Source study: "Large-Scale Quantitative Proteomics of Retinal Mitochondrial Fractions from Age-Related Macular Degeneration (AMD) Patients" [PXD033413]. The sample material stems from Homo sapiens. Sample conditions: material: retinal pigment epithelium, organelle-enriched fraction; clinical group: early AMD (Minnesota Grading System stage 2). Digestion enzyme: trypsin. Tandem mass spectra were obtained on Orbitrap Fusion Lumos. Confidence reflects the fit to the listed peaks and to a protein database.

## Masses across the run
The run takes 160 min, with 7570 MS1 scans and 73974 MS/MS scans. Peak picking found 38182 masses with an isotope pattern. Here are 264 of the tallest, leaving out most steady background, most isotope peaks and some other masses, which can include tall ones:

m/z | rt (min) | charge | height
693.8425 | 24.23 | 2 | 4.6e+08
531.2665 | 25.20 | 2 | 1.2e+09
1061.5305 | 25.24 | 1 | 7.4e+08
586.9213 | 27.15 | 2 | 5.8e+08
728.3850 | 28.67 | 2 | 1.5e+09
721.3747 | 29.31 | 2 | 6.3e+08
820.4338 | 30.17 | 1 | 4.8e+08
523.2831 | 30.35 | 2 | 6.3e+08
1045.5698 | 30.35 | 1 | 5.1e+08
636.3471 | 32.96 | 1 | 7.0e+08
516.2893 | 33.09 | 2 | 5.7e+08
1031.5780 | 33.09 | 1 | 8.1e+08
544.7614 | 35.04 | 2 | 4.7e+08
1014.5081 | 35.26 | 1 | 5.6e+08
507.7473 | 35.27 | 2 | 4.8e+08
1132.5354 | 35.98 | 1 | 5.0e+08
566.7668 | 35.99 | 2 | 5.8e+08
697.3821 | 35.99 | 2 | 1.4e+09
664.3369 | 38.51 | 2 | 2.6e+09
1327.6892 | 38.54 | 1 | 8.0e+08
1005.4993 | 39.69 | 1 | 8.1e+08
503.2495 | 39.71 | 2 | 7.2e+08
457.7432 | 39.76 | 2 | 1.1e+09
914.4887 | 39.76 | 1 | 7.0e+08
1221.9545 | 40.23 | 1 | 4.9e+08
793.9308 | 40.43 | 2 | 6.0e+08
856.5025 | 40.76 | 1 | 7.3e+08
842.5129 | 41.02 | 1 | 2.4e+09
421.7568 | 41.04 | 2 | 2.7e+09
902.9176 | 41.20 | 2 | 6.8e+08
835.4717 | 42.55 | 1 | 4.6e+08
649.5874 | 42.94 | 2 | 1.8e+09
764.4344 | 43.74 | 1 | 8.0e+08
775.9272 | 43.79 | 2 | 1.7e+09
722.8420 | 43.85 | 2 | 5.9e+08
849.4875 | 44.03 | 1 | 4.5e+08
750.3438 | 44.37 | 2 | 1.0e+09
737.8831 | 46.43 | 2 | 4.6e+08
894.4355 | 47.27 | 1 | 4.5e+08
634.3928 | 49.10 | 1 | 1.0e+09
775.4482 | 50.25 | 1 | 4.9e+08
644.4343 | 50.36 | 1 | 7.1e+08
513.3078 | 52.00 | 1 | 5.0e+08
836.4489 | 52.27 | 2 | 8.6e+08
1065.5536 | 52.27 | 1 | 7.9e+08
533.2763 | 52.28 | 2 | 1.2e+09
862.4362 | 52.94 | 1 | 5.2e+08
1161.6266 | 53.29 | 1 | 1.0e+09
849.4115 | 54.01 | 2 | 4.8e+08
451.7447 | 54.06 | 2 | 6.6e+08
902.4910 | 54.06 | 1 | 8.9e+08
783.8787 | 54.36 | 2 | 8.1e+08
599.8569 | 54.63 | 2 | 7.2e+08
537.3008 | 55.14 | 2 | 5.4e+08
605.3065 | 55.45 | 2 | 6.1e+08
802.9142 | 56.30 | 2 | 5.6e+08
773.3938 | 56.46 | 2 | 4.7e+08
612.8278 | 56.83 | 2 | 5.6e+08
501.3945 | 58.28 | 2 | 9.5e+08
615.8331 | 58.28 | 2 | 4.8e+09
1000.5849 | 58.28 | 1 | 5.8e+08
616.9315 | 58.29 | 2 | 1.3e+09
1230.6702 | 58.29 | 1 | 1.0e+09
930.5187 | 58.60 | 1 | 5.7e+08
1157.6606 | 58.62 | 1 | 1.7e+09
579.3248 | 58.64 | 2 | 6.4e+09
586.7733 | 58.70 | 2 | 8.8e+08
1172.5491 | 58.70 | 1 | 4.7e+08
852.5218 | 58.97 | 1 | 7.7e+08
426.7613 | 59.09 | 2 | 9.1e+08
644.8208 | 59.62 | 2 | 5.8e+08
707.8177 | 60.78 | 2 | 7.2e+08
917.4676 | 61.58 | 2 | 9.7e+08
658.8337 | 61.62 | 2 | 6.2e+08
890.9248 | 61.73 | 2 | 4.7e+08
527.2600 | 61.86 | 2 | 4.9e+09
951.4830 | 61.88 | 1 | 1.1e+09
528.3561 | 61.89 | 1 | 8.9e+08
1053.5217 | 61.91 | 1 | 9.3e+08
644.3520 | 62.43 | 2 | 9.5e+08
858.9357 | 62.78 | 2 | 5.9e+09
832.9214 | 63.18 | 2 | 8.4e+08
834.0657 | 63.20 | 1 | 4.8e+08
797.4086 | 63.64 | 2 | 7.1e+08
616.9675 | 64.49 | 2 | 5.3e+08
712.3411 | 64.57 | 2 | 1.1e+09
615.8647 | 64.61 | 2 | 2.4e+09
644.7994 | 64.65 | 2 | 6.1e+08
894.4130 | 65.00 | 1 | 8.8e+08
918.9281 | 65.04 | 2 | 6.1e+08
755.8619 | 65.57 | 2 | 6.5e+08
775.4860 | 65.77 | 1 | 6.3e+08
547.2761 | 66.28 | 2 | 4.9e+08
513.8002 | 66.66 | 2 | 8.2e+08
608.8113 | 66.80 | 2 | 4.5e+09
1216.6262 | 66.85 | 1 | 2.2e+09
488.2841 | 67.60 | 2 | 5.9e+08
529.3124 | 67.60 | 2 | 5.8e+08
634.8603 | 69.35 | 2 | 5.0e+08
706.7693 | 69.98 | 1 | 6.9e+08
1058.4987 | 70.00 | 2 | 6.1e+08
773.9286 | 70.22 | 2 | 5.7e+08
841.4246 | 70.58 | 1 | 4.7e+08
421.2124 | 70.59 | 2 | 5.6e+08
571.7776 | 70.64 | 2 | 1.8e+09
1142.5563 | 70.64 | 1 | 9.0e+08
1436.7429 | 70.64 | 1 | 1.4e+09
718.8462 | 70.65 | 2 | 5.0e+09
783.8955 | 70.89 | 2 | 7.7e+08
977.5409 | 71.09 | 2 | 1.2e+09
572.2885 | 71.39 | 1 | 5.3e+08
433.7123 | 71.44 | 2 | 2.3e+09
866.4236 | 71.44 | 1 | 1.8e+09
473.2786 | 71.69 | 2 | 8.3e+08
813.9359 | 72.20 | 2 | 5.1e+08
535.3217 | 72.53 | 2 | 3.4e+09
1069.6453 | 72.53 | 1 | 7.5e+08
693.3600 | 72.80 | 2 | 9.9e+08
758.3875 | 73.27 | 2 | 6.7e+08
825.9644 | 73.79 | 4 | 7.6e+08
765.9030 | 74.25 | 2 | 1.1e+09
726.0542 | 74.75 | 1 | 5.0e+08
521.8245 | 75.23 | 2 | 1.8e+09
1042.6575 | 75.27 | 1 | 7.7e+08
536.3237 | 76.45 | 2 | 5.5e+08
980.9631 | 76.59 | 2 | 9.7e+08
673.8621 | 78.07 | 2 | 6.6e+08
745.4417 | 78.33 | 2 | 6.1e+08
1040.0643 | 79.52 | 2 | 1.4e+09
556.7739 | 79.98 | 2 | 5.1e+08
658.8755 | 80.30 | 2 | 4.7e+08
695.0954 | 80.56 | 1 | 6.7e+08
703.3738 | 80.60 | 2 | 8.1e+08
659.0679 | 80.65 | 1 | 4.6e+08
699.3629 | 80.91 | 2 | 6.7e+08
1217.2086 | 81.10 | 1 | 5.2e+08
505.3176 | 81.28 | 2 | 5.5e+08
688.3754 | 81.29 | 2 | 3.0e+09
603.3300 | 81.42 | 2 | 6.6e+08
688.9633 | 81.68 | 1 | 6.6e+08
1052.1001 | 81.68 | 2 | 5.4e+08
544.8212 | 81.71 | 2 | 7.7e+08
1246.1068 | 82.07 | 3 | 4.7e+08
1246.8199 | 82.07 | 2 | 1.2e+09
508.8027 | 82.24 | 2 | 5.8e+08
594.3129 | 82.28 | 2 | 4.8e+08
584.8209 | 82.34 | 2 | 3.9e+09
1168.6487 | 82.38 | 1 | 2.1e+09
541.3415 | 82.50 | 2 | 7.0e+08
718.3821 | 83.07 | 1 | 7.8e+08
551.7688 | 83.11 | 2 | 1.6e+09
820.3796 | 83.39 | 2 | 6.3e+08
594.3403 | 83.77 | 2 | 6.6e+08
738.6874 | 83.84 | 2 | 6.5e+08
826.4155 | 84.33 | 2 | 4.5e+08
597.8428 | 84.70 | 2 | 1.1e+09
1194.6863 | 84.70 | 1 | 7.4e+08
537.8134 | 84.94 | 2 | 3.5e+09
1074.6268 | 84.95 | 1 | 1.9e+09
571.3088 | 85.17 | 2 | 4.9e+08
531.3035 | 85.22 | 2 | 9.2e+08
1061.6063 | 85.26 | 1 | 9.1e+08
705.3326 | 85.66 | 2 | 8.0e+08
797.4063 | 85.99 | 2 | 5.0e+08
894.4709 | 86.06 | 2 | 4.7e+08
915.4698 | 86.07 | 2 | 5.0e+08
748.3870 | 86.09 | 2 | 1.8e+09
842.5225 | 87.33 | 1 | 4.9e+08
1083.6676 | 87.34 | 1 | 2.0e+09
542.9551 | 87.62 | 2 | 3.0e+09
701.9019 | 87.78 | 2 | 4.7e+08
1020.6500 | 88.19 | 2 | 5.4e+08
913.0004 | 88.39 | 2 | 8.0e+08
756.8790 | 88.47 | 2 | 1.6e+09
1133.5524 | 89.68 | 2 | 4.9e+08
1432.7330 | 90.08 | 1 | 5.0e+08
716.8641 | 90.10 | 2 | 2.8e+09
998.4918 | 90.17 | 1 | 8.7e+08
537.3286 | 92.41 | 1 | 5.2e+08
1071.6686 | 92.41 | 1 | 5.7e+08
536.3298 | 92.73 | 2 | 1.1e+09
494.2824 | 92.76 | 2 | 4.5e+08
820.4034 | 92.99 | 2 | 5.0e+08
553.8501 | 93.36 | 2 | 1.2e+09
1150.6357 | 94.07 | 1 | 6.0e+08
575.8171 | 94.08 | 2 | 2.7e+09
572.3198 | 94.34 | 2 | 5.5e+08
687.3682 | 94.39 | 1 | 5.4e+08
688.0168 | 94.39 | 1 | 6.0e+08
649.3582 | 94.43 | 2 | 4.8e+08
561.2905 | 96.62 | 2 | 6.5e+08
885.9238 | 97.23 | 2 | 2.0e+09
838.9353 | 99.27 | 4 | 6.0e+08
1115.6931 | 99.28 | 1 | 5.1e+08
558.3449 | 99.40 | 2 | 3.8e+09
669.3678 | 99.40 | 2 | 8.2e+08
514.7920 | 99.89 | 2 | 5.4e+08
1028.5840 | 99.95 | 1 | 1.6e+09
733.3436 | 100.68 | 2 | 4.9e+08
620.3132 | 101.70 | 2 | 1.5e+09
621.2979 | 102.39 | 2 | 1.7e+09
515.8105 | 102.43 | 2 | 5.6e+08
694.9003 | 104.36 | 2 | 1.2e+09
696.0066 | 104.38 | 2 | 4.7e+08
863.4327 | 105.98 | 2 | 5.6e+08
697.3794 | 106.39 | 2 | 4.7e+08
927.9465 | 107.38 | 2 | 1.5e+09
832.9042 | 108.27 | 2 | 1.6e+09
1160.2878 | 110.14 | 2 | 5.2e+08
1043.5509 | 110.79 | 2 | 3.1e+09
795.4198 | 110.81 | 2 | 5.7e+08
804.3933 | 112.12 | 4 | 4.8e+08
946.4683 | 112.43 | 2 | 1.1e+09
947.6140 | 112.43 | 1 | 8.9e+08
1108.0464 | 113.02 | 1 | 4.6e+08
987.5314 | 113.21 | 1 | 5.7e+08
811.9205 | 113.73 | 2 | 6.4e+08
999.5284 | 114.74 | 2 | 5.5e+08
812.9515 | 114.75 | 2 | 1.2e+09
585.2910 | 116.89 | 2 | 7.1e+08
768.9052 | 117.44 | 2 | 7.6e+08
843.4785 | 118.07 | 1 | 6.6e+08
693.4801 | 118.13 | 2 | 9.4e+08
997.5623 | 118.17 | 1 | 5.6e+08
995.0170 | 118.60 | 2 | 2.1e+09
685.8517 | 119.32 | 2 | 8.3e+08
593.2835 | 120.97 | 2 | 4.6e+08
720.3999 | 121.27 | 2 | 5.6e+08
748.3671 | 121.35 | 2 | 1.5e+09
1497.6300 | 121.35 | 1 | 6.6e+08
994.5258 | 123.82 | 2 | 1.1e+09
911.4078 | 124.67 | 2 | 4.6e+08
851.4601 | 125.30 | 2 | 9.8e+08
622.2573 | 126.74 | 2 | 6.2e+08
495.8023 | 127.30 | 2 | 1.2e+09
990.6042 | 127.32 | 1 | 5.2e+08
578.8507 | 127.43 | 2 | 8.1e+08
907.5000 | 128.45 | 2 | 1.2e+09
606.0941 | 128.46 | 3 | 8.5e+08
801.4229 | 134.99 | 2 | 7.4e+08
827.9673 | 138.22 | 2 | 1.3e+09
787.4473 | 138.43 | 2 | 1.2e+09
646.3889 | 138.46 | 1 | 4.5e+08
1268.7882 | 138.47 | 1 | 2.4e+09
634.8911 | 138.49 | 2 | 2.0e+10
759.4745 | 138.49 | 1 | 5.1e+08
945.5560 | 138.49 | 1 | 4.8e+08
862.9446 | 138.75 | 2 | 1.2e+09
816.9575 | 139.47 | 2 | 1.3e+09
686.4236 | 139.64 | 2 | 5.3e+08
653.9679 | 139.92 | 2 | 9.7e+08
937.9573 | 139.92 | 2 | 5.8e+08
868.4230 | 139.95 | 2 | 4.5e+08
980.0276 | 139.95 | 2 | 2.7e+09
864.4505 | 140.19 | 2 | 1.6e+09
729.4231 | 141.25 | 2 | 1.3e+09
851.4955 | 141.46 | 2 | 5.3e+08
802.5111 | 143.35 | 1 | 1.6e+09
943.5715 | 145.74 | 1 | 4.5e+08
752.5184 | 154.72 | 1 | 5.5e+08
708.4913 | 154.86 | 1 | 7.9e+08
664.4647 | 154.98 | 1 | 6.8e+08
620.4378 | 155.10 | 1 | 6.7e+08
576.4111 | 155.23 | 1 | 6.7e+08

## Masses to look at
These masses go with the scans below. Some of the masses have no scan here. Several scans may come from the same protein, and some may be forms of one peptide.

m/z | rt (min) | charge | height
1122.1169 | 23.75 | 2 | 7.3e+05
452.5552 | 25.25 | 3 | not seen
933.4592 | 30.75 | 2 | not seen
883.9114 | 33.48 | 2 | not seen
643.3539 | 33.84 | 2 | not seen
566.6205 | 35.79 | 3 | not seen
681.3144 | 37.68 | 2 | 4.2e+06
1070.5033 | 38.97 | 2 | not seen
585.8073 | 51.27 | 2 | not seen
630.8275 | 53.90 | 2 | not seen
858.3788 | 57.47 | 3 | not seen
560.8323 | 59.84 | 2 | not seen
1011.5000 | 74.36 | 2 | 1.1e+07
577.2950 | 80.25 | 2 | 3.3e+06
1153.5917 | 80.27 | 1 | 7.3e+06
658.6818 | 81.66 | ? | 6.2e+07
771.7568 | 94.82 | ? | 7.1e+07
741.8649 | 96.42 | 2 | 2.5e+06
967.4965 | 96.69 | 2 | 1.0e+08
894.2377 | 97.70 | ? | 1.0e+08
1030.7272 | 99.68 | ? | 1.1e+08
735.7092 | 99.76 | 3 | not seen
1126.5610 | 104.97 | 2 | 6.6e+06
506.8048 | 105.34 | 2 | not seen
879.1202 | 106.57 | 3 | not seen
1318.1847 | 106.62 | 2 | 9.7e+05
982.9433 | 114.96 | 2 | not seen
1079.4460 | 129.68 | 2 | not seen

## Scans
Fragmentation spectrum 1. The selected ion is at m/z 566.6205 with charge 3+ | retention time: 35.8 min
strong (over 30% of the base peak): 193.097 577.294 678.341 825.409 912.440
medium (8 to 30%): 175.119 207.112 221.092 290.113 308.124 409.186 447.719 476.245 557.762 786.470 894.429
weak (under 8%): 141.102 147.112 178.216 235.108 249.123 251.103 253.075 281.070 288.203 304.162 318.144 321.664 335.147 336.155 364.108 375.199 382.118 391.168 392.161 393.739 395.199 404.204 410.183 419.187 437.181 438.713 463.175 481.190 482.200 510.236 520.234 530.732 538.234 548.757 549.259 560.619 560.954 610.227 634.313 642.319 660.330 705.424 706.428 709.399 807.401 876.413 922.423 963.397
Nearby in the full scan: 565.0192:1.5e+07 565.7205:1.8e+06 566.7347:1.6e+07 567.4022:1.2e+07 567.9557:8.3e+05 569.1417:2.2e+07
Labelled peaks: 147.11 y1; 253.08 a2; 281.07 b2; 364.11 b3-H2O; 382.12 b3; 393.74 y7++; 463.18 b4-H2O; 481.19 b4; 560.62 precursor-H2O+++; 560.95 precursor-NH3+++; 610.23 b5; 709.40 y13++; 786.47 y7
Proposed peptides:
#1 C(pyrocam)HTVESSKPNTLTLK [0.40]
Protein: Motile sperm domain-containing protein 2 (MOSPD2, Q8NHP6), if the peptide is right

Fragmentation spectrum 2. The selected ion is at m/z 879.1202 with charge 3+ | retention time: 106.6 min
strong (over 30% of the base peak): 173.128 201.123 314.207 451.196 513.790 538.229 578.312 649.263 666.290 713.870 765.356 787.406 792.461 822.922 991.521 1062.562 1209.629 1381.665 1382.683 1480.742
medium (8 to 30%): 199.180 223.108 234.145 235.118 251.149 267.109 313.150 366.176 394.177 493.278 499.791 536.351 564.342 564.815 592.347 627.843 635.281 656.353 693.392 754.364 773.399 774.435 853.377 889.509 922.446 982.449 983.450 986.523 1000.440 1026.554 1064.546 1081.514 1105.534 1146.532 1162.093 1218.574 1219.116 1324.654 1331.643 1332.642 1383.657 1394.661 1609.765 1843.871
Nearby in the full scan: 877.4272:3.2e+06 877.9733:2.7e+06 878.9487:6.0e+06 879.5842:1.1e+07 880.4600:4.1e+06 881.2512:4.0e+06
Labelled peaks: 173.13 a2; 201.12 b2; 234.15 y2; 235.12 internal PH; 251.15 internal LH; 267.11 internal HE; 314.21 b3; 366.18 internal HEV; 394.18 y3; 451.20 y4; 493.28 internal LLHE; 513.79 b9++; 536.35 a5; 538.23 y5; 564.34 b5; 578.31 b10++; 627.84 b11++; 635.28 internal PHEVGD; 649.26 y6-NH3; 656.35 b12++; 666.29 y6; 693.39 b6; 713.87 b13++; 765.36 y7; 787.41 b14++; 792.46 b7; 822.92 b15++; 889.51 b8; 922.45 y17++; 991.52 y9; 1062.56 y10; 1209.63 y11; 1324.65 y12; 1381.67 y13; 1480.74 y14
Proposed peptides:
#1 TVLLHEVPHEVGDFAILVQSGC(cam)SK [0.99]
Protein: Zinc transporter SLC39A7 (SLC39A7, Q92504)

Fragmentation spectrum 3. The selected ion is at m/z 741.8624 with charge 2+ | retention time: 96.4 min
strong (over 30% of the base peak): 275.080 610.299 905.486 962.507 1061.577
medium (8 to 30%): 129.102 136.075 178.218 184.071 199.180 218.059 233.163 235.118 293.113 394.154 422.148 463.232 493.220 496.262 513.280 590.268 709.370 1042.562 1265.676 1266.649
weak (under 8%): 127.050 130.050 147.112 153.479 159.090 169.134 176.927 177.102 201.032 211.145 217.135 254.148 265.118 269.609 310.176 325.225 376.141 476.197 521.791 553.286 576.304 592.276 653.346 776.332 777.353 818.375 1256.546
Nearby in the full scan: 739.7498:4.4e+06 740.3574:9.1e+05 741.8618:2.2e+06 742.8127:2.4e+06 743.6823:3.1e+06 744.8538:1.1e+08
Labelled peaks: 129.10 y1-H2O; 136.08 Y immonium; 147.11 y1; 159.09 W immonium; 218.06 b2; 254.15 internal VGP; 275.08 b3; 310.18 y2; 394.15 a4; 422.15 b4; 496.26 y3; 610.30 y5; 709.37 y6; 905.49 y8; 962.51 y9; 1061.58 y10; 1265.68 y12
Proposed peptides:
#1 GC(cam)GFVGPVVGGWYK [0.99]
Protein: Mitochondrial inner membrane protein Mpv17 (MPV17, P39210)

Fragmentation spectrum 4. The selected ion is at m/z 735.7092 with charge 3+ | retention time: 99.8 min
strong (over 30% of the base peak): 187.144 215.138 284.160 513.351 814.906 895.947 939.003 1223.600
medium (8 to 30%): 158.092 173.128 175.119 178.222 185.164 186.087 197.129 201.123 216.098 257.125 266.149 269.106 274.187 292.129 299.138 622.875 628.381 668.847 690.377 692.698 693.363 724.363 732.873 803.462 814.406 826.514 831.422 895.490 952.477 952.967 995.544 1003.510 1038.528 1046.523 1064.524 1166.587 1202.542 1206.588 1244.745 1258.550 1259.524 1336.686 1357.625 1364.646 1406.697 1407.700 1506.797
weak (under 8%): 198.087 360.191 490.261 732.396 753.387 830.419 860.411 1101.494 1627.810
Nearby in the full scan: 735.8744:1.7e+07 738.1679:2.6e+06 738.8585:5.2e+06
Labelled peaks: 158.09 y1-NH3; 173.13 a2; 175.12 y1; 201.12 b2; 274.19 y2; 284.16 b3-H2O; 490.26 y4; 668.85 y12++; 690.38 y6; 724.36 y13-NH3++; 732.87 y13++; 803.46 y7; 814.41 y14++; 814.91 y14++ isotope; 895.95 y15++; 952.48 y16++; 1046.52 y18++; 1166.59 y10; 1206.59 y11-NH3; 1223.60 y11; 1336.69 y12; 1627.81 y14
Proposed peptides:
#1 ISTLYYQLGD(-h2o)HELSLSEVR [0.75]
#2 ISTLYYQLGDHE(-h2o)LSLSEVR [0.10]
Protein: DnaJ homolog subfamily C member 3 (DNAJC3, Q13217)

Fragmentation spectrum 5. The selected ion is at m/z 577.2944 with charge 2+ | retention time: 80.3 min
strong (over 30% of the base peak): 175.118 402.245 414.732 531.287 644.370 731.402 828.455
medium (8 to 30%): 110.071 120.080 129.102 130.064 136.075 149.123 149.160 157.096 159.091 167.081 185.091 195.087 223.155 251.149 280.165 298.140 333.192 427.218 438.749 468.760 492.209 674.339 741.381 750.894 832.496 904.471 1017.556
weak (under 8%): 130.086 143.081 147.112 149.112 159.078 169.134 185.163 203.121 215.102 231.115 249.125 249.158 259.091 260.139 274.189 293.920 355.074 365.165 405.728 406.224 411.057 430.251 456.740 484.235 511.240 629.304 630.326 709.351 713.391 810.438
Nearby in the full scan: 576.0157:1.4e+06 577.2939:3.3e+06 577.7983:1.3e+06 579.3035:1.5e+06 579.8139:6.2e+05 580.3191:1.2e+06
Labelled peaks: 157.10 internal PS-CO; 167.08 internal PS-H2O; 175.12 y1; 185.09 internal PS; 215.10 internal DV; 274.19 y2; 298.14 a3; 402.25 y4; 405.73 y8-H2O++; 414.73 y8++; 427.22 internal PSLE; 484.24 internal PSLEG; 492.21 b5-H2O; 531.29 y5; 644.37 y6; 713.39 y7-H2O; 731.40 y7; 810.44 y8-H2O; 828.46 y8
Proposed peptides:
#1 (pyro)-QDVPSLEGAVR [0.99]
Protein: GDP-fucose protein O-fucosyltransferase 2 (POFUT2, Q9Y2G5)

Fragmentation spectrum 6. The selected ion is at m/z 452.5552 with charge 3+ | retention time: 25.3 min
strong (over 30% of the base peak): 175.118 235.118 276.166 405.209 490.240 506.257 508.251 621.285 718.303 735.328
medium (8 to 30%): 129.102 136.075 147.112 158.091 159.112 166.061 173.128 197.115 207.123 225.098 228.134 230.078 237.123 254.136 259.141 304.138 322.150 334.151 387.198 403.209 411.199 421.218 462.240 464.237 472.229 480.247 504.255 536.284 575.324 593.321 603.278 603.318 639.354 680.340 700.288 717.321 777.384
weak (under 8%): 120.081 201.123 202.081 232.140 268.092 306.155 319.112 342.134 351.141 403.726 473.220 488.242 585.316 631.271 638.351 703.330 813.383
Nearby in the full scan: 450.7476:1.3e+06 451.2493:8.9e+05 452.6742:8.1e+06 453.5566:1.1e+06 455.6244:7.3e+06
Labelled peaks: 158.09 y1-NH3; 173.13 internal SL-CO; 175.12 y1; 201.12 internal SL; 202.08 internal ND-CO; 207.12 a2; 225.10 internal HS; 228.13 internal LN; 230.08 internal ND; 235.12 b2; 259.14 y2-NH3; 276.17 y2; 304.14 b3-H2O; 322.15 b3; 387.20 y3-H2O; 403.21 b4-H2O; 405.21 y3; 411.20 internal HSVS; 421.22 b4; 488.24 y4-H2O; 490.24 b5-H2O; 506.26 y4; 508.25 b5; 603.28 y5-H2O; 603.32 b6-H2O; 621.29 y5; 717.32 y6-H2O; 718.30 y6-NH3; 735.33 y6
Proposed peptides:
#1 PHSVSLNDTETR [0.99]
Protein: Vesicle-associated membrane protein-associated protein A (VAPA, Q9P0L0)

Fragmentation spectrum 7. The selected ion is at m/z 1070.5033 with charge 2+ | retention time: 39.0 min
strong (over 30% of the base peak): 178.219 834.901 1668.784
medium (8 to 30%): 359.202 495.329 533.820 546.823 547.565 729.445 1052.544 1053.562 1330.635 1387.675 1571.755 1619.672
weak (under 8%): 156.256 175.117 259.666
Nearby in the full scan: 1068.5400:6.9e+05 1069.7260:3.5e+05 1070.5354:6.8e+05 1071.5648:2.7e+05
Labelled peaks: 175.12 y1; 359.20 y3; 834.90 y17++; 1330.64 y13; 1387.68 y14; 1571.76 y16; 1668.78 y17
Proposed peptides:
#1 AGASGQPPSGPPGTGNEYGVSPR [0.90]
Protein: Junctional cadherin 5-associated protein (JCAD, Q9P266)

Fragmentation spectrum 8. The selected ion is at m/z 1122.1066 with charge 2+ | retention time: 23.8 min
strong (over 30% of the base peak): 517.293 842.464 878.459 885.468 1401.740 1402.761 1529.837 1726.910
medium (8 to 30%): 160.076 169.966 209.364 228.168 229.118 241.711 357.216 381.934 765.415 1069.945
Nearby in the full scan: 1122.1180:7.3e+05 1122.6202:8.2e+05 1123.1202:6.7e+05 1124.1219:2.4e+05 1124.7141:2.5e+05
Labelled peaks: 228.17 internal VK; 229.12 b2; 517.29 y5; 765.42 y14++; 842.46 b7; 885.47 y8-H2O; 1401.74 y13; 1529.84 y14; 1726.91 b15
Proposed peptides:
#1 VEVKEEKPSVSKEEKPSVSK [0.60]
Protein: Band 4.1-like protein 2 (EPB41L2, O43491), if the peptide is right

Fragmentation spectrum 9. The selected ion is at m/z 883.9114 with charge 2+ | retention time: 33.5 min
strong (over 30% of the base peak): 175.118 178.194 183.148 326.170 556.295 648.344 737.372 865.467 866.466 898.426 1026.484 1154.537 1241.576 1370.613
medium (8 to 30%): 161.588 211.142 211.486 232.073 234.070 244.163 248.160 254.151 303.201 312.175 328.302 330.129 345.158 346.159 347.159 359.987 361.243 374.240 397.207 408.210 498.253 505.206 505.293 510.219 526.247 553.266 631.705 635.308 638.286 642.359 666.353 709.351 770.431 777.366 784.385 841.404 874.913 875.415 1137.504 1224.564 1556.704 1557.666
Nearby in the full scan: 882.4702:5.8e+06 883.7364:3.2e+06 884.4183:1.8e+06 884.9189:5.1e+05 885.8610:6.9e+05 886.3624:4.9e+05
Labelled peaks: 175.12 y1; 183.15 a2; 211.14 b2; 312.18 y2; 326.17 b3; 397.21 b4; 498.25 a5; 526.25 b5; 556.30 y4; 784.39 y7; 841.40 y8; 874.91 precursor-H2O++; 875.42 precursor-NH3++; 898.43 y9; 1026.48 y10; 1137.50 y11-NH3; 1154.54 y11; 1224.56 y12-NH3; 1241.58 y12; 1370.61 y13; 1556.70 y15
Proposed peptides:
#1 PLDAESQQGGGGNPFHR [0.99]
Protein: DnaJ homolog subfamily C member 3 (DNAJC3, Q13217)

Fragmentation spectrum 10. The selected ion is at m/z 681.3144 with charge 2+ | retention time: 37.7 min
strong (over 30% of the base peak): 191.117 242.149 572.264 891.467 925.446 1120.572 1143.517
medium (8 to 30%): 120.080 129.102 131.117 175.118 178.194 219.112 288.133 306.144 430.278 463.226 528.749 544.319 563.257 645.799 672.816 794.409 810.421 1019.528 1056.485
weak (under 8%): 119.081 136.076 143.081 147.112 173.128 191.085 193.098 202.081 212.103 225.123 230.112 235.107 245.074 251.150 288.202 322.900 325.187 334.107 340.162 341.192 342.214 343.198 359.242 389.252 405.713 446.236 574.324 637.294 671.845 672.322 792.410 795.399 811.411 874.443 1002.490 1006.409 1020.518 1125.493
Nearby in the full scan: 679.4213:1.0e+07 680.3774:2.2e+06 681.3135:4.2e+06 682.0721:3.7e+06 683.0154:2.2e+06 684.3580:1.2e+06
Labelled peaks: 120.08 F immonium; 143.08 internal AA; 175.12 y1; 191.12 a2; 219.11 b2; 235.11 internal FS; 245.07 internal DE; 288.13 b3-H2O; 288.20 y2; 306.14 b3; 334.11 internal SMD; 341.19 y6++; 342.21 y3-NH3; 359.24 y3; 405.71 y7++; 430.28 y4; 463.23 y8++; 528.75 y9++; 544.32 y5; 563.26 y10-H2O++; 572.26 y10++; 645.80 y11++; 792.41 y7-H2O; 810.42 y7; 925.45 y8; 1056.49 y9; 1143.52 y10
Proposed peptides:
#1 AFSMDEHNAALR [0.99]
Protein: G-protein coupled receptor family C group 5 member B (GPRC5B, Q9NZH0)

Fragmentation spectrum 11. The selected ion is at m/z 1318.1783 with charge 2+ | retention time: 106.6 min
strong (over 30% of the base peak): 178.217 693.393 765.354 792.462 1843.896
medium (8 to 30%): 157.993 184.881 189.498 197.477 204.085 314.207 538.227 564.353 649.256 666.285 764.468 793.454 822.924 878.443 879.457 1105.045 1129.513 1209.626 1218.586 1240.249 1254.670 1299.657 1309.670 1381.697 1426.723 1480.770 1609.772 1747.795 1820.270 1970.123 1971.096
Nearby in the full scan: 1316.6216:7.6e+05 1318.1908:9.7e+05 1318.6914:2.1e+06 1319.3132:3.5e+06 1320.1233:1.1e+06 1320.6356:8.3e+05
Same neutral mass as scan 2, at another charge and at about the same time. Recurring here: that scan's b6, b7, b15++, y5, y6, y7, y11 and y14.
Labelled peaks: 314.21 b3; 538.23 y5; 564.35 b5; 649.26 y6-NH3; 666.29 y6; 693.39 b6; 764.47 a7; 765.35 y7; 792.46 b7; 822.92 b15++; 878.44 y8; 879.46 b16++; 1105.05 y20++; 1209.63 y11; 1254.67 b11; 1309.67 precursor-NH3++; 1381.70 y13; 1426.72 b13; 1480.77 y14; 1609.77 y15; 1843.90 y17
Proposed peptides:
#1 TVLLHEVPHEVGDFAILVQSGC(cam)SK [0.99]
Protein: Zinc transporter SLC39A7 (SLC39A7, Q92504)

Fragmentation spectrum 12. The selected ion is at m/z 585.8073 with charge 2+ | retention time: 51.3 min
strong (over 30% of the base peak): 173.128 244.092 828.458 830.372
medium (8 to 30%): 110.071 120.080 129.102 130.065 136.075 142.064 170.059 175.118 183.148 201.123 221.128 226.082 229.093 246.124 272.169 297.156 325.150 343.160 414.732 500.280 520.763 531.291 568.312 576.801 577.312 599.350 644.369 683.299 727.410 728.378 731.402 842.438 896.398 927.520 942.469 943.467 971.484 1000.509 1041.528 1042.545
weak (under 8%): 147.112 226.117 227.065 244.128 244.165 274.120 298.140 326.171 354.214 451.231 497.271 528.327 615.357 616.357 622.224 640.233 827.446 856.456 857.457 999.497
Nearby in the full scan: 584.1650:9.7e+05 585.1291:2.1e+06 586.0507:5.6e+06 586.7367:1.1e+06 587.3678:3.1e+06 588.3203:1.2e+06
Against scan 5, the neutral mass is about 17.03 Da heavier. Recurring here: that scan's y1, y5, y6, y7, y8 and y8++.
Labelled peaks: 175.12 y1; 226.08 b2-H2O; 227.07 b2-NH3; 244.09 b2; 325.15 b3-H2O; 343.16 b3; 414.73 y8++; 531.29 y5; 576.80 precursor-H2O++; 644.37 y6; 731.40 y7; 828.46 y8; 927.52 y9; 1042.55 y10
Proposed peptides:
#1 QDVPSLEGAVR [0.99]
Protein: GDP-fucose protein O-fucosyltransferase 2 (POFUT2, Q9Y2G5)

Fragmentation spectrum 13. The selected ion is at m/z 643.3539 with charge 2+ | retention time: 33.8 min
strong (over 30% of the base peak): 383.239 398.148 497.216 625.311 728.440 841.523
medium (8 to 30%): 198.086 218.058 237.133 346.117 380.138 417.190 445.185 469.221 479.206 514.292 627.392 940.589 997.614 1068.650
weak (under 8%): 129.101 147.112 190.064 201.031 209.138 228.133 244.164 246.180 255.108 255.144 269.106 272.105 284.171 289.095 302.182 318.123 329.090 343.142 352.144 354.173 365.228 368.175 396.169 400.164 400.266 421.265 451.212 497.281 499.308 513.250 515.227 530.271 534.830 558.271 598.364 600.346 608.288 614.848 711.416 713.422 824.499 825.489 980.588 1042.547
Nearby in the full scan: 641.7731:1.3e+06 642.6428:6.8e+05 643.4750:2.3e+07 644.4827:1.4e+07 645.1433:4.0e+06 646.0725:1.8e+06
Labelled peaks: 129.10 y1-H2O; 147.11 y1; 289.10 b2; 400.16 b3-NH3; 417.19 b3; 497.22 b4-NH3; 499.31 y8++; 980.59 y8-NH3; 997.61 y8
Proposed peptides:
#1 QC(cam)KPLLERNK [0.90]
Protein: Janus kinase and microtubule-interacting protein 2 (JAKMIP2, Q96AA8)

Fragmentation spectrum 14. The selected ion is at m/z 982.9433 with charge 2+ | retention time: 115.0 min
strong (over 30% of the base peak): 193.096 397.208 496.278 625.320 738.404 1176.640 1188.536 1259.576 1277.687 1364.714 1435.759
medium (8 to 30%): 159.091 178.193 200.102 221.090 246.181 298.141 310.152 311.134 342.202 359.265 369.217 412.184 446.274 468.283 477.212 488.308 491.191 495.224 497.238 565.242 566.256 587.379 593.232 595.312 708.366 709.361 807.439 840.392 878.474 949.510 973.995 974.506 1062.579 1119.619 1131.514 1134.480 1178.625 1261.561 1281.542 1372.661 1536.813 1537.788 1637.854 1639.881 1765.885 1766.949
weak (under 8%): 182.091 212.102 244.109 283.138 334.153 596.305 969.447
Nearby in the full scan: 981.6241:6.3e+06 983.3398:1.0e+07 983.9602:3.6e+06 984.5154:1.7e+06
Labelled peaks: 159.09 W immonium; 193.10 a2; 221.09 b2; 565.24 a5; 566.26 y9++; 593.23 b5; 595.31 y5; 709.36 y6; 840.39 y7; 1131.51 y9; 1188.54 y10; 1259.58 y11; 1372.66 y12
Proposed peptides:
#1 GYEGWLAGYQMNFETAK [0.99]
Protein: Non-selective voltage-gated ion channel VDAC1 (VDAC1, P21796)

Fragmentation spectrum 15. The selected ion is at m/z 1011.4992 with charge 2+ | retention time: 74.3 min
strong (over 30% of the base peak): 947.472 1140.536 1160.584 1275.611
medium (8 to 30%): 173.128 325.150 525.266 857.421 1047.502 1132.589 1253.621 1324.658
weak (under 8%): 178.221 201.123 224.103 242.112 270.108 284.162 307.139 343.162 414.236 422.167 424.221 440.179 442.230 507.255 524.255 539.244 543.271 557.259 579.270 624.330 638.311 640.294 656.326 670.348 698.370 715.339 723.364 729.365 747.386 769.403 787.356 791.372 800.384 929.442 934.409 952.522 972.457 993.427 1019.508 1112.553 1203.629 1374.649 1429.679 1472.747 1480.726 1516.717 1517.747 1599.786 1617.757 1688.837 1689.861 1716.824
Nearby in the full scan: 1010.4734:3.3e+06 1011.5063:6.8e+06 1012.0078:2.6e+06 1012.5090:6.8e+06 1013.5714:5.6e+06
Labelled peaks: 224.10 internal PGS-H2O; 242.11 internal PGS; 270.11 internal DPG; 343.16 internal PGST; 442.23 internal PGSTV; 524.26 b9++; 543.27 internal PGSTVT; 579.27 b4; 638.31 b11++; 715.34 b13++; 729.37 y8-H2O; 747.39 y8; 800.38 b15-H2O++; 934.41 b8; 1019.51 a9; 1047.50 b9; 1132.59 a10; 1160.58 b10; 1275.61 b11; 1429.68 b13; 1516.72 b14; 1617.76 b15; 1688.84 a16; 1716.82 b16
Proposed peptides:
#1 YC(cam)VRPNSGIIDPGSTVTVS [0.99]
Protein: Vesicle-associated membrane protein-associated protein A (VAPA, Q9P0L0)

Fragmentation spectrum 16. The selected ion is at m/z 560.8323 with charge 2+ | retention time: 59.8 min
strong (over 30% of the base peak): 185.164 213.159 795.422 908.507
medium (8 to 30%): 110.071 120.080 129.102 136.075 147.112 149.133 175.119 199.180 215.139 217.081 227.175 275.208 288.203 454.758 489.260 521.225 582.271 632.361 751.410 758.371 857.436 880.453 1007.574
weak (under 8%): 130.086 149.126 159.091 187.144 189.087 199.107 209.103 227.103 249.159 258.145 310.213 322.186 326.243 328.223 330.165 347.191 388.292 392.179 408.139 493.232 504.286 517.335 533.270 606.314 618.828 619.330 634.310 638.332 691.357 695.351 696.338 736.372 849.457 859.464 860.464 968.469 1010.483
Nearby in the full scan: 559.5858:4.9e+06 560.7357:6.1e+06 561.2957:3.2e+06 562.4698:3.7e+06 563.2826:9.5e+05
Labelled peaks: 129.10 y1-H2O; 130.09 y1-NH3; 136.08 Y immonium; 147.11 y1; 185.16 a2; 213.16 b2; 275.21 y2; 326.24 b3; 388.29 y3; 392.18 internal LYD; 408.14 internal YDE; 454.76 y7++; 517.34 y4; 521.23 internal LYDE; 632.36 y5; 795.42 y6; 908.51 y7; 1007.57 y8
Proposed peptides:
#1 LVLYDEIKK [0.50]
#2 LVLYDELKK [0.50]
Protein: ADP/ATP translocase 2 (SLC25A5, P05141) (or a close relative)

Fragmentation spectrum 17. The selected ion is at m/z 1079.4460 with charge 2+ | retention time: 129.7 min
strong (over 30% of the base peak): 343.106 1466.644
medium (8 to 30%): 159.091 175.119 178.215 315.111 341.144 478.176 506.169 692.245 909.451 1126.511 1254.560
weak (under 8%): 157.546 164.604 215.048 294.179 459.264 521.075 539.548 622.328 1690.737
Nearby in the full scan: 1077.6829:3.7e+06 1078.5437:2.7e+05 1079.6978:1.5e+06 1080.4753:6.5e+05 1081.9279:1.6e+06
Labelled peaks: 159.09 W immonium; 175.12 y1; 215.05 b2; 315.11 a3; 341.14 internal PDQ; 343.11 b3; 459.26 y4; 478.18 a4; 506.17 b4; 622.33 y5; 692.25 b5; 909.45 y7; 1126.51 y9; 1254.56 y10; 1466.64 y12
Proposed peptides:
#1 C(pyrocam)AQYWPDQGC(cam)WTYGNIR [0.75]
Protein: Receptor-type tyrosine-protein phosphatase alpha (PTPRA, P18433), if the peptide is right

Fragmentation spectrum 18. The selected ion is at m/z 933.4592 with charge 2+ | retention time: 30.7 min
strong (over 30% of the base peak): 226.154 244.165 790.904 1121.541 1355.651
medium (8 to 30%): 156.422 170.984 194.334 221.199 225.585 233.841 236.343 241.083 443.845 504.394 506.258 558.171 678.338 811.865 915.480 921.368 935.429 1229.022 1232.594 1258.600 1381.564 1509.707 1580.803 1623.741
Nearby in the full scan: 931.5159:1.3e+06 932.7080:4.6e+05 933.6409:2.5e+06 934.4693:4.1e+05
Labelled peaks: 226.15 internal PK; 506.26 y4; 790.90 y14++; 1121.54 y10; 1258.60 y11; 1355.65 y12; 1580.80 y14
Proposed peptides:
#1 GPMPKPHSVSLNDTETR [0.90]
Protein: Vesicle-associated membrane protein-associated protein A (VAPA, Q9P0L0)

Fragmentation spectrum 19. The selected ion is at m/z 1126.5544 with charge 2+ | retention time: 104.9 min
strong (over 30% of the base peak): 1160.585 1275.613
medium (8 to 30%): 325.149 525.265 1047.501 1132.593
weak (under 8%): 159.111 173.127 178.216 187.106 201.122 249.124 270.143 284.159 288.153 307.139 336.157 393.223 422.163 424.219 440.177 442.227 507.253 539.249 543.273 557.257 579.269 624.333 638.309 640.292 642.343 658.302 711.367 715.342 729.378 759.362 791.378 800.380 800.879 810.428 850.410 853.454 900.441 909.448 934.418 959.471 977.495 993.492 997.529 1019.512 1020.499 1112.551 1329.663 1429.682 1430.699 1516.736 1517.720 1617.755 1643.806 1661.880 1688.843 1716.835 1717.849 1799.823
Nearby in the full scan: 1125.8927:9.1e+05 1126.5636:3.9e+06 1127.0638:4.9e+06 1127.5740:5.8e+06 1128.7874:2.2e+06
Against scan 15, this peptide measures about 230.11 Da heavier. The peaks in common include scan 15's b9, b10, b11, b11++, b13, b13++, b15 and b16. Moved by the same mass: that scan's y8 to 977.50 (y10 here).
Labelled peaks: 159.11 internal VS-CO; 173.13 internal TV-CO; 187.11 internal VS; 201.12 internal TV; 249.12 y2; 270.14 internal STV-H2O; 288.15 internal STV; 336.16 y3; 442.23 internal PGSTV; 543.27 internal PGSTVT; 579.27 b4; 638.31 b11++; 715.34 b13++; 800.38 b15-H2O++; 800.88 b15-NH3++; 850.41 b16-NH3++; 900.44 b17-H2O++; 909.45 b17++; 934.42 b8; 977.50 y10; 993.49 b19-H2O++; 1019.51 a9; 1047.50 b9; 1132.59 a10; 1160.59 b10; 1275.61 b11; 1429.68 b13; 1617.76 b15; 1688.84 a16; 1716.84 b16; 1717.85 b16 isotope
Proposed peptides:
#1 YC(cam)VRPNSGIIDPGSTVTVSVM [0.99]
Protein: Vesicle-associated membrane protein-associated protein A (VAPA, Q9P0L0)

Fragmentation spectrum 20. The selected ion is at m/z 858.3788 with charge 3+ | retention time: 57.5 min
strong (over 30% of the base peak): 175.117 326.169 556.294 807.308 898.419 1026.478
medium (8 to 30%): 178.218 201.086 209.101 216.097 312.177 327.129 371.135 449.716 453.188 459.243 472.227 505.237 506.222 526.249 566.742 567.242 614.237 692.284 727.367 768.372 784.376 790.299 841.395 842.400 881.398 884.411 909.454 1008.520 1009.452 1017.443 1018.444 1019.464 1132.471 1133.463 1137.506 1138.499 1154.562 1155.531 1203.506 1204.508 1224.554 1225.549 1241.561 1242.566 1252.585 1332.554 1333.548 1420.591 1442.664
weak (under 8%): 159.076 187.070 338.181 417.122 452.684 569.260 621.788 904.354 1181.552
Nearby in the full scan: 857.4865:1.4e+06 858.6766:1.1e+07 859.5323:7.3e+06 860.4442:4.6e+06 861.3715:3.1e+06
Compared with scan 9, this peptide measures about 806.31 Da heavier. Recurring here: scan 9's y1, y2, y4, y7, y8, y9, y10 and y12. Moved by the same mass: that scan's b2 to 1017.44 (b9 here), b3 to 1132.47 (b10 here), b4 to 1203.51 (b11 here), b5 to 1332.55 (b12 here).
Labelled peaks: 159.08 internal GE-CO; 175.12 y1; 187.07 internal GE; 201.09 internal AE; 216.10 internal SQ; 312.18 y2; 326.17 internal DPL; 417.12 internal DDGE; 449.72 y9++; 452.68 b8++; 459.24 y3; 505.24 y10-NH3++; 506.22 b4; 526.25 internal PLDAE; 556.29 y4; 566.74 b10++; 567.24 b10++ isotope; 569.26 y11-NH3++; 692.28 b6; 727.37 y6; 784.38 y7; 807.31 b7; 841.40 y8; 842.40 y8 isotope; 881.40 y9-NH3; 898.42 y9; 904.35 b8; 1009.45 y10-NH3; 1017.44 b9; 1018.44 b9 isotope; 1026.48 y10; 1132.47 b10; 1137.51 y11-NH3; 1203.51 b11; 1224.55 y12-NH3; 1225.55 y12-NH3 isotope; 1241.56 y12; 1242.57 y12 isotope; 1332.55 b12; 1333.55 b12 isotope
Proposed peptides:
#1 KFDDGEDPLDAESQQGGGGNPFHR [0.99]
Protein: DnaJ homolog subfamily C member 3 (DNAJC3, Q13217)

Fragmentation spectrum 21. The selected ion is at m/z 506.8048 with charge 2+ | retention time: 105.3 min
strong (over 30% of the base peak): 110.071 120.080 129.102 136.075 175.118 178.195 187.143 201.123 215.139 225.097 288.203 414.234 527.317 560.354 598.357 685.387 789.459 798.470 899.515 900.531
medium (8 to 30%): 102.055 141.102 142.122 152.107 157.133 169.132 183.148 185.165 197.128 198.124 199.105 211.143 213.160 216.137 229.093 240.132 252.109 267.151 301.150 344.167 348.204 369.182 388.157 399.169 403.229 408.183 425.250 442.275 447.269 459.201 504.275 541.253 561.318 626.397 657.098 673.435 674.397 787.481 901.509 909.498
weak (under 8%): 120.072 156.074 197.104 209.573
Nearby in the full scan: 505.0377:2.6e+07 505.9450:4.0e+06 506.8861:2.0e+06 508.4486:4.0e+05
Labelled peaks: 129.10 y1-H2O; 187.14 a2; 197.13 b2-H2O; 215.14 b2; 301.15 y3; 414.23 y4; 527.32 y5; 598.36 y6; 685.39 y7; 798.47 y8; 899.52 y9
Proposed peptides:
#1 LTLSALLD(-h2o)GK [0.65]
#2 LTLSALID(-h2o)GK [0.20]
Protein: Non-selective voltage-gated ion channel VDAC1 (VDAC1, P21796) (or a close relative)

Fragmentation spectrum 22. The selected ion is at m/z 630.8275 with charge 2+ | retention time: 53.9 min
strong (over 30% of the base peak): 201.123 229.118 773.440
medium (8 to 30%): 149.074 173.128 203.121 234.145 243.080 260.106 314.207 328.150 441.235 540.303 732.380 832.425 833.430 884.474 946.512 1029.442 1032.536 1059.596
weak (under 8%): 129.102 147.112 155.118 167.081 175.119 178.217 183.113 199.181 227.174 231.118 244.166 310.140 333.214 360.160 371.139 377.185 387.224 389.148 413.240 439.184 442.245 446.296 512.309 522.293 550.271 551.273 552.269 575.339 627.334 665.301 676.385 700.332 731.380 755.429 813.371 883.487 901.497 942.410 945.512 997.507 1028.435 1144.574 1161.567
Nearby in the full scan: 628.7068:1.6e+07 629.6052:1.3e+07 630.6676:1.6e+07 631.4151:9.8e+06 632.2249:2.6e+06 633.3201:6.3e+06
Labelled peaks: 129.10 y1-H2O; 147.11 y1; 201.12 a2; 229.12 b2; 234.15 y2; 260.11 internal MQ; 310.14 internal PTE-H2O; 328.15 internal PTE; 333.21 y3; 360.16 b3; 371.14 internal EMQ-H2O; 387.22 y7++; 389.15 internal EMQ; 441.24 internal PTEL; 442.25 y8-H2O++; 446.30 y4; 540.30 internal PTELV; 575.34 y5; 627.33 internal PTELVS; 676.39 y6; 755.43 y7-H2O; 773.44 y7; 883.49 y8-H2O; 884.47 y8-NH3; 901.50 y8; 1032.54 y9
Proposed peptides:
#1 VEMQPTELVSK [0.99]
Protein: Band 4.1-like protein 2 (EPB41L2, O43491)
Probably mixed in: TVLITGANSGLGR/2 at m/z 629.86, with 175.12 y1; 314.21 b3; 731.38 y8; 832.43 y9; 945.51 y10

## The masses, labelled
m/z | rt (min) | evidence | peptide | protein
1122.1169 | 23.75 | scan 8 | VEVKEEKPSVSKEEKPSVSK (uncertain) | EPB41L2, if the peptide is right
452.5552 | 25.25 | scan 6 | PHSVSLNDTETR | VAPA
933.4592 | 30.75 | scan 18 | GPMPKPHSVSLNDTETR | VAPA
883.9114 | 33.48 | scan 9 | PLDAESQQGGGGNPFHR | DNAJC3
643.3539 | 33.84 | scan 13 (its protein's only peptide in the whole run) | QC(cam)KPLLERNK | JAKMIP2 (rests on one peptide)
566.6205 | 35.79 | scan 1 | C(pyrocam)HTVESSKPNTLTLK (only a guess) | MOSPD2, if the peptide is right
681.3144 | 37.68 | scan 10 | AFSMDEHNAALR | GPRC5B
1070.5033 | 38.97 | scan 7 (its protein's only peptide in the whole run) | AGASGQPPSGPPGTGNEYGVSPR | JCAD (rests on one peptide)
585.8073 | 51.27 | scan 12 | QDVPSLEGAVR | POFUT2
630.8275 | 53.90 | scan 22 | VEMQPTELVSK | EPB41L2
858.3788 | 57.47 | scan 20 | KFDDGEDPLDAESQQGGGGNPFHR | DNAJC3
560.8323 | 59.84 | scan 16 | LVLYDEIKK (I or L uncertain) | SLC25A5 (or a close relative)
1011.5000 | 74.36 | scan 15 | YC(cam)VRPNSGIIDPGSTVTVS | VAPA
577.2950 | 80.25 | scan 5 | (pyro)-QDVPSLEGAVR | POFUT2
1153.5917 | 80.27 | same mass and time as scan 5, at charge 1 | (pyro)-QDVPSLEGAVR | POFUT2
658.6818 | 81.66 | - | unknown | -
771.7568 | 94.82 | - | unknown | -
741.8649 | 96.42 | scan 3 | GC(cam)GFVGPVVGGWYK | MPV17
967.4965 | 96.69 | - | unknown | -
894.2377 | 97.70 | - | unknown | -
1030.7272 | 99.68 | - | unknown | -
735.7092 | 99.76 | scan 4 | ISTLYYQLGD(-h2o)HELSLSEVR (site uncertain) | DNAJC3
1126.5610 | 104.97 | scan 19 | YC(cam)VRPNSGIIDPGSTVTVSVM | VAPA
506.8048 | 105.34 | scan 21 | LTLSALLD(-h2o)GK (I or L uncertain) | VDAC1 (or a close relative)
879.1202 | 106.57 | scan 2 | TVLLHEVPHEVGDFAILVQSGC(cam)SK | SLC39A7
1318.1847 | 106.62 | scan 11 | TVLLHEVPHEVGDFAILVQSGC(cam)SK | SLC39A7
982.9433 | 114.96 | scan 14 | GYEGWLAGYQMNFETAK | VDAC1
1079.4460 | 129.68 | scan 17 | C(pyrocam)AQYWPDQGC(cam)WTYGNIR (uncertain) | PTPRA, if the peptide is right

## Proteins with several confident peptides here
- Scans 4, 9 and 20: 3 peptides of DnaJ homolog subfamily C member 3 (DNAJC3, Q13217). These scans cover residues 228-246 and 457-480 of its 504 residues.
- Scans 6, 15, 18 and 19: 4 peptides of Vesicle-associated membrane protein-associated protein A (VAPA, Q9P0L0). These scans cover residues 59-79 and 157-173 of its 249 residues.
- Scans 14 and 21: 2 peptides of Non-selective voltage-gated ion channel VDAC1 (VDAC1, P21796). These scans cover residues 145-161 and 257-266 of its 283 residues. 1 of the peptides could also come from a close relative.